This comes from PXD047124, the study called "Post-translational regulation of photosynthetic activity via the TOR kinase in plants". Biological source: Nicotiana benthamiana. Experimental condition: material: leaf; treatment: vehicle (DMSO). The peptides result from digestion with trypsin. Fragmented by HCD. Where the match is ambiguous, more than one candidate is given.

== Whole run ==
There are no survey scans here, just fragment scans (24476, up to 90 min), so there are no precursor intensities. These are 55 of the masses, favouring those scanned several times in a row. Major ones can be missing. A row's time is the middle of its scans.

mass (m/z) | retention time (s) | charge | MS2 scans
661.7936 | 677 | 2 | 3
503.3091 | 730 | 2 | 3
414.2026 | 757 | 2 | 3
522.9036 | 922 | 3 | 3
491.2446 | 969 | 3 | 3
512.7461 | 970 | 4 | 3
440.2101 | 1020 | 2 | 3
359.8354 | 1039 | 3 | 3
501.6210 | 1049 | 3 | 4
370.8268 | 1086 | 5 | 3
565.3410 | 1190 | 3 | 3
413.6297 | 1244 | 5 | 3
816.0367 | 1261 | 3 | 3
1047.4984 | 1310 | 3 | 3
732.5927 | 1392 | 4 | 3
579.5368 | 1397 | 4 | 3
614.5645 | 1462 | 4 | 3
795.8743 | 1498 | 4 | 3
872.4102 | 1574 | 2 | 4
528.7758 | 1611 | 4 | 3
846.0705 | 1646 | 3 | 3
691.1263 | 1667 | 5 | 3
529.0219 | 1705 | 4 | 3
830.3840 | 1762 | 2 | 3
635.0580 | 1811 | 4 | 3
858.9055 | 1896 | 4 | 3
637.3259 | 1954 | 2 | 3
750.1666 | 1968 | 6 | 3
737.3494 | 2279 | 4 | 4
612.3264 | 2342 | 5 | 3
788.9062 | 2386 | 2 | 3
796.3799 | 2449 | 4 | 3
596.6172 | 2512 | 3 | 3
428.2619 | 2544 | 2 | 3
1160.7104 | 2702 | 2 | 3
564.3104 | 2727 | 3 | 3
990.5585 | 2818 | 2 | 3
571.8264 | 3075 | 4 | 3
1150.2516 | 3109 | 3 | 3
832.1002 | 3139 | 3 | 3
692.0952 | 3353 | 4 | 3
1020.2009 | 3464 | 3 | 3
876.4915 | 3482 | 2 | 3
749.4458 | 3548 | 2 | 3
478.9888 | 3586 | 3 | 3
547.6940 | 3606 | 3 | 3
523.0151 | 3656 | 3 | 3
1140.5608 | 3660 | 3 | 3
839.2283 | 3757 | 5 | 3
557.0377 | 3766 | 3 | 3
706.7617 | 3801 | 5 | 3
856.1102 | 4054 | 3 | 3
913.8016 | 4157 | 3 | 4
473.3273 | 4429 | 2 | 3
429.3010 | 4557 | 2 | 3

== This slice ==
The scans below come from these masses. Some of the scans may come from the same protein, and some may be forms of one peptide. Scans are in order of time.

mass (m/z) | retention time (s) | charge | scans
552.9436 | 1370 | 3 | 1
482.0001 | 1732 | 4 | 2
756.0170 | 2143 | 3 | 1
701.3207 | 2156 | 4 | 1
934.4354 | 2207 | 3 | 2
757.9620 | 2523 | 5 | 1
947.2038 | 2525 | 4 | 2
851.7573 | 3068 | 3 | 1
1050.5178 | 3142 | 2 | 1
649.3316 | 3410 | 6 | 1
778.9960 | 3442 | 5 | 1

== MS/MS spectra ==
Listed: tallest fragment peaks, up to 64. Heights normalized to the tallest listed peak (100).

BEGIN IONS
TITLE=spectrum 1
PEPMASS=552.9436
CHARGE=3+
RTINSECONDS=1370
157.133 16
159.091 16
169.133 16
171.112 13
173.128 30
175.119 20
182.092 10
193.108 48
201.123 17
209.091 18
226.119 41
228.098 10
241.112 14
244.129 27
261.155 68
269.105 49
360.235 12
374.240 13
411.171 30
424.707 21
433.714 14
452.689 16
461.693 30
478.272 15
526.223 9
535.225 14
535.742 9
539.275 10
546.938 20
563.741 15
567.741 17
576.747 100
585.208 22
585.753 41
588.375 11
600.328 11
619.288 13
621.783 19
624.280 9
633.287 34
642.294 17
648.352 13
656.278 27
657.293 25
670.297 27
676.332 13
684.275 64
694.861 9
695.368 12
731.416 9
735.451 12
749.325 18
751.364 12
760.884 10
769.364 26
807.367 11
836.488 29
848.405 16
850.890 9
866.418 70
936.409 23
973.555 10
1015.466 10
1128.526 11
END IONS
Sequences that fit:
* HMDGSGVHTFTLINK - 0.99
From: Catalase (CAT1, C6FFS2, Nicotiana benthamiana)
Fragment annotation: 576.747 b11-18^2 | 261.155 y2 | 684.275 b7 | 269.105 b2 | 585.753 b11^2 | 633.287 b12-18^2 | 461.693 b9^2 | 411.171 b8^2 | 836.488 y7 | 244.129 y2-17 | 656.278 a7 | 585.208 b6 | 546.938 prec-18^3 | 642.294 b12^2 | 452.689 b9-18^2 | 478.272 y8-18^2 | 241.112 a2 | 535.225 b10^2 | 374.240 y3 | 695.368 y13^2 M+1 | 588.375 y5 | 600.328 y11-17^2 | 973.555 y8 | 526.223 b10-18^2 | 694.861 y13^2

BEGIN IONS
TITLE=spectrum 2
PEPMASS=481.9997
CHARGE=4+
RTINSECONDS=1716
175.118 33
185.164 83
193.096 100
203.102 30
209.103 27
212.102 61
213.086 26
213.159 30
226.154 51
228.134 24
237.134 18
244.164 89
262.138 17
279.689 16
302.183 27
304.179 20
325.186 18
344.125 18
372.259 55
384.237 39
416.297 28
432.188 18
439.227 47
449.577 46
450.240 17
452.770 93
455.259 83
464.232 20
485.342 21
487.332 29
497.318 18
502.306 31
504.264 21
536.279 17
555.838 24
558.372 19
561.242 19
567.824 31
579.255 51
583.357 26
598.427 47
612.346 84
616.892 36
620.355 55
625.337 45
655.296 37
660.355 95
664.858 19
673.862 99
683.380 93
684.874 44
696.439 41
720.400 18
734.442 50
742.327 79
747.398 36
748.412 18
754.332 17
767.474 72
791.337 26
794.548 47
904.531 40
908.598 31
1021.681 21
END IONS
Sequences that fit:
* DGMKFPDMVHALKPNPK - 0.99
From: Catalase (CAT1, C6FFS2, Nicotiana benthamiana)
Fragment annotation: 673.862 y12^2 | 452.770 y8^2 | 244.164 y2 | 455.259 y4 | 767.474 y7 | 226.154 y2-18 | 579.255 b5 | 449.577 y12^3 | 625.337 y11^2 | 696.439 y6 | 904.531 y8 | 384.237 y7^2 | 747.398 y13^2 | 502.306 y9^2 | 567.824 y10^2 | 302.183 y8^3 | 791.337 b7 | 583.357 y5 | 228.134 y4^2 | 504.264 int MKFP | 464.232 int GMKF | 561.242 b5-18 | 664.858 y12-18^2 | 344.125 int PDM | 432.188 b4

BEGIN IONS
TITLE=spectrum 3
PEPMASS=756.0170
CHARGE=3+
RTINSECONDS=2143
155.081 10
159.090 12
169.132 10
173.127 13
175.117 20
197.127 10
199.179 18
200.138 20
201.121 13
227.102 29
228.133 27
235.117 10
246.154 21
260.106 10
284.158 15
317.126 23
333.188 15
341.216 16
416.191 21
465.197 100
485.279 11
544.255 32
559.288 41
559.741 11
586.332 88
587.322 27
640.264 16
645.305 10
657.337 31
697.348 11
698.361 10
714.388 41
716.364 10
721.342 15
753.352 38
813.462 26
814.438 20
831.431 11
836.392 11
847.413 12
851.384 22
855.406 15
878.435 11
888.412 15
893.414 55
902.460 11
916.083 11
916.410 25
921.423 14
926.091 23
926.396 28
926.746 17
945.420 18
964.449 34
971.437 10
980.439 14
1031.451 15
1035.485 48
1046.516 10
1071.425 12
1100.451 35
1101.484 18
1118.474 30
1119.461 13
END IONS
Sequences that fit:
* SHATQDLYDSIAAGNYPEWK - 0.99
From: Catalase (CAT1, C6FFS2, Nicotiana benthamiana)
Fragment annotation: 893.414 y7 | 1035.485 y9 | 559.288 y4 | 753.352 b7 | 1100.451 b10-18 | 964.449 y8 | 1118.474 b10 | 916.410 b8 | 640.264 b6 | 333.188 y2 | 1031.451 b9 | 159.090 W immonium | 559.741 b10^2 | 836.392 y6

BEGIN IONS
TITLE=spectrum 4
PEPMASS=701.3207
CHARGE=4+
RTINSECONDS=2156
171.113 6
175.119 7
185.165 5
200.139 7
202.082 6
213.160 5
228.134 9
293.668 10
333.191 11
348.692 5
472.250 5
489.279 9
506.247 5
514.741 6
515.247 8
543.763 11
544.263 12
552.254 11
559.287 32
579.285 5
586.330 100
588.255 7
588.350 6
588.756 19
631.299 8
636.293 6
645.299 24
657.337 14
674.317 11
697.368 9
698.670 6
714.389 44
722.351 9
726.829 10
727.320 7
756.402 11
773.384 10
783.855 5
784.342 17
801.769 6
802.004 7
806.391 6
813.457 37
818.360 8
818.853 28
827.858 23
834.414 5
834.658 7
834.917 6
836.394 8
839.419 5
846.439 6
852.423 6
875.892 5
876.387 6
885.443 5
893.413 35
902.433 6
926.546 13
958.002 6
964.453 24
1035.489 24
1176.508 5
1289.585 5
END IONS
Against scan 3, the neutral mass is about 536.22 Da heavier. Shared peaks include scan 3's y2, y4, y6, y7, y8 and y9. Shifted by that mass, divided by the ion's charge: that scan's b6 to 1176.508 (b12 here), b7 to 1289.585 (b13 here), b10^2 to 827.858 (b16^2 here).
Sequences that fit:
* VGGANHSHATQ[+0.9840]DLYDSIAAGNYPEWK - 0.50
* VGGAN[+0.9840]HSHATQDLYDSIAAGNYPEWK - 0.30
* anything else - 0.20
Positional isomers that this scan does not fully resolve.
From: Catalase (CAT1, C6FFS2, Nicotiana benthamiana), if the peptide is right
Fragment annotation (best match): 893.413 y7 | 559.287 y4 | 818.853 b16-18^2 | 645.299 b13^2 | 1035.489 y9 | 964.453 y8 | 827.858 b16^2 | 588.756 b12^2 | 784.342 b15^2 | 333.191 y2 | 726.829 b14^2 | 722.351 y5 | 836.394 y6 | 876.387 y7-17 | 636.293 b13-18^2 | 1176.508 b12 | 1289.585 b13 | 875.892 b17-17^2

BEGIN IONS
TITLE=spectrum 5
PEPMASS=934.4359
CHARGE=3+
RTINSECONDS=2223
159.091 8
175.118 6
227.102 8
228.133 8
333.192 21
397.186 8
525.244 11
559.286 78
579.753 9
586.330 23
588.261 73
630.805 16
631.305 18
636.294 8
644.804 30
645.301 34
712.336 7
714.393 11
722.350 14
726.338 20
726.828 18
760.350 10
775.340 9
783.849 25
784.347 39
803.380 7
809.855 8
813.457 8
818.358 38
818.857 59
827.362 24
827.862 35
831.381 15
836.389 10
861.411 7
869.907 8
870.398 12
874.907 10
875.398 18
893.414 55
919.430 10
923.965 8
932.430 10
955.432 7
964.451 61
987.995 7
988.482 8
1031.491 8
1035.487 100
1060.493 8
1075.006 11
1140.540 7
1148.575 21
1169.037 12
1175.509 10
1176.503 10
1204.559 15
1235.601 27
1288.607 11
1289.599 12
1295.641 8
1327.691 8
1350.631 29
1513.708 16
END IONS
Against scan 3, the neutral mass is about 535.26 Da heavier. The peaks in common include that scan's y2, y4, y6, y7, y8 and y9. Shifted by that mass, divided by the ion's charge: that scan's b6 to 1175.509 (b12 here), b7 to 1288.607 (b13 here), b10^2 to 827.362 (b16^2 here).
Sequences that fit:
* VGGANHSHATQDLYDSIAAGNYPEWK - 0.99
From: Catalase (CAT1, C6FFS2, Nicotiana benthamiana)
Fragment annotation: 1035.487 y9 | 559.286 y4 | 588.261 b12^2 | 964.451 y8 | 818.857 b16-17^2 | 893.414 y7 | 784.347 b15^2 M+1 | 818.358 b16-18^2 | 827.862 b16^2 M+1 | 645.301 b13^2 M+1 | 644.804 b13^2 | 1350.631 y12 | 1235.601 y11 | 783.849 b15^2 | 827.362 b16^2 | 1148.575 y10 | 333.192 y2 | 726.338 b14^2 | 875.398 y7-18 | 1513.708 y13 | 831.381 b9 | 722.350 y5 | 1288.607 b13 | 1176.503 b12 M+1 | 919.430 b18^2 | 874.907 b17-18^2 | 1175.509 b12 | 760.350 b8 | 932.430 b10 | 836.389 y6 | 579.753 b12-17^2 | 775.340 b15-17^2 | 636.294 b13-17^2 | 159.091 W immonium | 227.102 int PE | 1060.493 b11

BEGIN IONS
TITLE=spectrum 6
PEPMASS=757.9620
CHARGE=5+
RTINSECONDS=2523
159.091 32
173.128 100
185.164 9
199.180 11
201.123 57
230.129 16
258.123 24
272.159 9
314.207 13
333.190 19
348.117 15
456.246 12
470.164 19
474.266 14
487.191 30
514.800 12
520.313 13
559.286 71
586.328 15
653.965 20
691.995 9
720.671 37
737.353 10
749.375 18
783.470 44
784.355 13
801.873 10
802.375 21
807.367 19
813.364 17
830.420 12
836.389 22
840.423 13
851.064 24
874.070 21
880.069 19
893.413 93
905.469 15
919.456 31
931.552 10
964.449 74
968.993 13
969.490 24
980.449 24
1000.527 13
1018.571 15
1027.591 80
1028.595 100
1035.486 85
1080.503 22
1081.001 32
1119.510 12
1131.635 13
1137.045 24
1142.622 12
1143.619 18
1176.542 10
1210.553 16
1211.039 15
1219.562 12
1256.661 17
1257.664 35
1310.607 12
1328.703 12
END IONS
Against scan 5, the neutral mass is about 984.49 Da heavier. Recurring here: that scan's y2, y4, y6, y7, y8 and y9. Moved by the same mass, divided by the ion's charge: that scan's b12^2 to 1080.503 (b21^2 here), b13^2 to 1137.045 (b22^2 here).
Sequences that fit:
* SLLEDEAARVGGANHSHATQDLYDSIAAGNYPEWK - 0.90
From: Catalase (CAT1, C6FFS2, Nicotiana benthamiana)
Fragment annotation: 173.128 a2 | 893.413 y7 | 1035.486 y9 | 964.449 y8 | 559.286 y4 | 201.123 b2 | 720.671 b21^3 | 1081.001 y19-18^2 | 159.091 W immonium | 851.064 b24^3 | 1137.045 b22^2 | 836.389 y6 | 1080.503 b21^2 | 880.069 b25^3 | 333.190 y2 | 314.207 b3 | 1310.607 b25-18^2 | 272.159 int SIA

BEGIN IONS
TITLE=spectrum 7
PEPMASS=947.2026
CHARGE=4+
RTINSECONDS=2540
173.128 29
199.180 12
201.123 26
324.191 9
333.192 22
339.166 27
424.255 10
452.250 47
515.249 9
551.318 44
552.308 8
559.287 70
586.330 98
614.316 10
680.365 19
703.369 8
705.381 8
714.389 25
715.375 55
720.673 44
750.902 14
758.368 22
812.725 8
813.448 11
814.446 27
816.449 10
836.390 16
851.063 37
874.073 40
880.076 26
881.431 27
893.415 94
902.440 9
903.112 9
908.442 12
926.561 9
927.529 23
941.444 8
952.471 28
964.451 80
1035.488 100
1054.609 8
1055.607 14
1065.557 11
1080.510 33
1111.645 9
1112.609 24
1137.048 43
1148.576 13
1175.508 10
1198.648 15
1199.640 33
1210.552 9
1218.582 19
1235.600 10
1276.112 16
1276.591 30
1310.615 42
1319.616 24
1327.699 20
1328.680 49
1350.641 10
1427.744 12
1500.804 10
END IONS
The same neutral mass as scan 6, in a different charge state and at about the same time. The peaks in common include that scan's b24^3, b25^3, y2, y4, y6, y7, y8 and y9.
Sequences that fit:
* SLLEDEAARVGGANHSHATQDLYDSIAAGNYPEWK - 0.90
From: Catalase (CAT1, C6FFS2, Nicotiana benthamiana)
Fragment annotation: 1035.488 y9 | 893.415 y7 | 964.451 y8 | 559.287 y4 | 720.673 b21^3 | 1137.048 b22^2 | 1310.615 b25-18^2 | 851.063 b24^3 | 1080.510 b21^2 | 173.128 a2 | 201.123 b2 | 880.076 b25^3 | 1319.616 b25^2 | 333.192 y2 | 1218.582 b23^2 | 836.390 y6 | 1148.576 y10 | 908.442 b18^2 | 1350.641 y12 | 1235.600 y11 | 812.725 b23^3 | 941.444 b27^3

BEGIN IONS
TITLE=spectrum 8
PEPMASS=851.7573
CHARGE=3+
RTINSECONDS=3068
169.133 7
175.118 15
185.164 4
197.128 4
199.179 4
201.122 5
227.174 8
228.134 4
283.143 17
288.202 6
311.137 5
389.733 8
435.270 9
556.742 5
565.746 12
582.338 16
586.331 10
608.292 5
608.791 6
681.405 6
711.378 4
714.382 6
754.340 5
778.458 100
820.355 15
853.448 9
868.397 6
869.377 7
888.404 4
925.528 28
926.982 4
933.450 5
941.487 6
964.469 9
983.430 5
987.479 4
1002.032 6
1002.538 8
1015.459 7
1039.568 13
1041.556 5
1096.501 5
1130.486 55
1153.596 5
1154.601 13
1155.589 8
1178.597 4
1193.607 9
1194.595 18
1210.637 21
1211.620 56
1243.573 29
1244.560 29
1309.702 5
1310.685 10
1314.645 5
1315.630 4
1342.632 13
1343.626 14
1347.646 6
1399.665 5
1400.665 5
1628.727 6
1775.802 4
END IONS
Sequences that fit:
* FYTREGNFDLVGN[+0.9840]NFPVFFIR - 0.95
From: Catalase (CAT1, C6FFS2, Nicotiana benthamiana)
Fragment annotation: 778.458 y6 | 1211.620 y10 | 1130.486 b9 | 1243.573 b10 | 925.528 y7 | 1194.595 y10-17 | 283.143 a2 | 582.338 y4 | 175.118 y1 | 1343.626 b11 M+1 | 1154.601 y9 | 1342.632 b11 | 1039.568 y8 | 565.746 b9^2 | 1310.685 y11 | 435.270 y3 | 389.733 y6^2 | 169.133 int PV-28 | 1015.459 b8 | 868.397 b7 | 681.405 y5 | 1628.727 b14 | 288.202 y2 | 1400.665 b12 M+1 | 311.137 b2 | 1399.665 b12 | 556.742 b9-18^2 | 1314.645 a11 | 197.128 int PV | 888.404 b15^2 | 1775.802 b15

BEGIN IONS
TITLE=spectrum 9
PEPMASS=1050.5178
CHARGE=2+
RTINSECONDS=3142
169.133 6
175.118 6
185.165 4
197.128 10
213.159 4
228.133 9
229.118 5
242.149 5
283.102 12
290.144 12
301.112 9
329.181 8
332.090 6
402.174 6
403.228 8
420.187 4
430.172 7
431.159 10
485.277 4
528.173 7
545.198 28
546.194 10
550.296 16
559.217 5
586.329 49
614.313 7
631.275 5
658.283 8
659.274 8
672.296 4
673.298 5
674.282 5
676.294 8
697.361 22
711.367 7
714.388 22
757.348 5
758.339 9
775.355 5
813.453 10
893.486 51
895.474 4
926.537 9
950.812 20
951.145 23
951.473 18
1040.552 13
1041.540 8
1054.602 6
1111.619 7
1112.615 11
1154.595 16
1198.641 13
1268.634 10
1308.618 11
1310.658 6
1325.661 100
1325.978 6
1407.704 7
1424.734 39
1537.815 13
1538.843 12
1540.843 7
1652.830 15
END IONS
Sequences that fit:
* EGNFDLVGNNFPVFFIRD - 0.99
From: Catalase (CAT1, C6FFS2, Nicotiana benthamiana)
Fragment annotation: 1325.661 y11 | 893.486 y7 | 1424.734 y12 | 545.198 b5-18 | 697.361 y5 | 550.296 y4 | 1154.595 y9 | 1652.830 y14 | 1040.552 y8 | 1537.815 y13 | 283.102 b3-18 | 290.144 y2 | 1308.618 y11-17 | 1268.634 y10 | 431.159 b4-17 | 197.128 int PV | 758.339 b7-17 | 301.112 b3 | 403.228 y3 | 658.283 b6-18 | 676.294 b6 | 659.274 b6-17 | 430.172 b4-18 | 1407.704 y12-17 | 169.133 int PV-28 | 229.118 int DL | 757.348 b7-18 | 775.355 b7 | 185.165 int LV-28 | 213.159 int LV

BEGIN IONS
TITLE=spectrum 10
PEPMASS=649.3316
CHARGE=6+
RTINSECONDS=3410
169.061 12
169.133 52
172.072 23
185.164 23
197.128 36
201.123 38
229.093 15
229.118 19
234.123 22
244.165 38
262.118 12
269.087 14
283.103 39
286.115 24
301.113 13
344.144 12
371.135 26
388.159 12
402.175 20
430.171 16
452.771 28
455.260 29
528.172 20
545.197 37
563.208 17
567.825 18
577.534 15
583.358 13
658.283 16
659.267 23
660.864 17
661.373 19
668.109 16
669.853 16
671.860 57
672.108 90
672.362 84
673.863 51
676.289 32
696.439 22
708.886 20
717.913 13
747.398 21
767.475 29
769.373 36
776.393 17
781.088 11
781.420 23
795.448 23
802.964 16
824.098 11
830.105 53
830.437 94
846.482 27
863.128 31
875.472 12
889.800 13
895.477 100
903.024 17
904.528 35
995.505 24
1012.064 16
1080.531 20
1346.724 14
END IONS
Compared with scan 2, the neutral mass is about 1965.98 Da heavier. Recurring here: scan 2's y5, y6, y7, y8, y8^2, y10^2, y12^2 and y13^2.
Sequences that fit:
* EGNFDLVGNNFPVFFIRDGMKFPDMVHALKPNPK - 0.90
From: Catalase (CAT1, C6FFS2, Nicotiana benthamiana)
Fragment annotation: 895.477 y23^3 | 830.437 y21^3 M+1 | 830.105 y21^3 | 673.863 y12^2 | 283.103 b3-18 | 244.165 y2 | 545.197 b5-18 | 904.528 y8 | 676.289 b6 | 863.128 y22^3 | 455.260 y4 | 767.475 y7 | 452.771 y8^2 | 286.115 int GNN | 659.267 b6-17 | 781.420 y20^3 M+1 | 696.439 y6 | 747.398 y13^2 | 567.825 y10^2 | 563.208 b5 | 658.283 b6-18 | 430.171 b4-18 | 1346.724 y12 | 583.358 y5 | 301.113 b3 | 169.061 b2-18 | 781.088 y20^3

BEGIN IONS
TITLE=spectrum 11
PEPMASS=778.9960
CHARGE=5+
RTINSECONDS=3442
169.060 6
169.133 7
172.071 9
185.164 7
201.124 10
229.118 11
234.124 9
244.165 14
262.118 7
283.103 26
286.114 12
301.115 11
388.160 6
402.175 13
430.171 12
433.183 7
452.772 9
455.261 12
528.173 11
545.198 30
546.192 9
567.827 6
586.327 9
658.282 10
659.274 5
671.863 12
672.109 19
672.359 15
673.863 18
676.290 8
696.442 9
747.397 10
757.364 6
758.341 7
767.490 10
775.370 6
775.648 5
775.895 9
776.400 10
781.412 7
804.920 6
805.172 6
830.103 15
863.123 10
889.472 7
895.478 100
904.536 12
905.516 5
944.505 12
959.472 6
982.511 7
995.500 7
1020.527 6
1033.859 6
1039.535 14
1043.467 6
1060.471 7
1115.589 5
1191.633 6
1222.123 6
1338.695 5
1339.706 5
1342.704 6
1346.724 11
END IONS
Same neutral mass as scan 10, in a different charge state. Shared peaks include scan 10's y8^2, y10^2, y12, y12^2, y13^2, y21^3, y22^3 and y23^3.
Sequences that fit:
* EGNFDLVGNNFPVFFIRDGMKFPDMVHALKPNPK - 0.99
From: Catalase (CAT1, C6FFS2, Nicotiana benthamiana)
Fragment annotation: 895.478 y23^3 | 545.198 b5-18 | 283.103 b3-18 | 673.863 y12^2 | 830.103 y21^3 | 244.165 y2 | 1039.535 y27^3 | 430.171 b4-18 | 904.536 y8 | 286.114 int GNN | 944.505 y24^3 | 455.261 y4 | 1346.724 y12 | 229.118 int DL | 301.115 b3 | 747.397 y13^2 | 201.124 int DL-28 | 767.490 y7 | 658.282 b6-18 | 863.123 y22^3 | 696.442 y6 | 546.192 b5-17 | 234.124 int NF-28 | 172.071 int GN | 452.772 y8^2 | 676.290 b6 | 433.183 int GNNF | 1060.471 b10 | 982.511 y25^3 | 758.341 b7-17 | 262.118 int NF | 169.060 b2-18 | 775.370 b7 | 1020.527 y26^3 | 757.364 b7-18 | 567.827 y10^2 | 1342.704 y23^2 | 659.274 b6-17

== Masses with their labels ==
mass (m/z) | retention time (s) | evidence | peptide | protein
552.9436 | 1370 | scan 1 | HMDGSGVHTFTLINK | CAT1
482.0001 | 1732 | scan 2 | DGMKFPDMVHALKPNPK | CAT1
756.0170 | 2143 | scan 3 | SHATQDLYDSIAAGNYPEWK | CAT1
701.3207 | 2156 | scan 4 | VGGANHSHATQ[+0.9840]DLYDSIAAGNYPEWK (uncertain) | CAT1, if the peptide is right
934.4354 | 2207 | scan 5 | VGGANHSHATQDLYDSIAAGNYPEWK | CAT1
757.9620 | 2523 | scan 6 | SLLEDEAARVGGANHSHATQDLYDSIAAGNYPEWK | CAT1
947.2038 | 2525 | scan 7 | SLLEDEAARVGGANHSHATQDLYDSIAAGNYPEWK | CAT1
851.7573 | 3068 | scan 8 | FYTREGNFDLVGN[+0.9840]NFPVFFIR | CAT1
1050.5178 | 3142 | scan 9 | EGNFDLVGNNFPVFFIRD | CAT1
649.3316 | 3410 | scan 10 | EGNFDLVGNNFPVFFIRDGMKFPDMVHALKPNPK | CAT1
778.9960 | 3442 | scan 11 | EGNFDLVGNNFPVFFIRDGMKFPDMVHALKPNPK | CAT1

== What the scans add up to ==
- Scans 1, 2, 3, 5, 6, 7, 8, 9, 10 and 11: 8 peptides of Catalase (CAT1, C6FFS2, Nicotiana benthamiana). These scans cover residues 126-163, 201-215 and 234-268 of its 492 residues. Scan 4 may belong here too.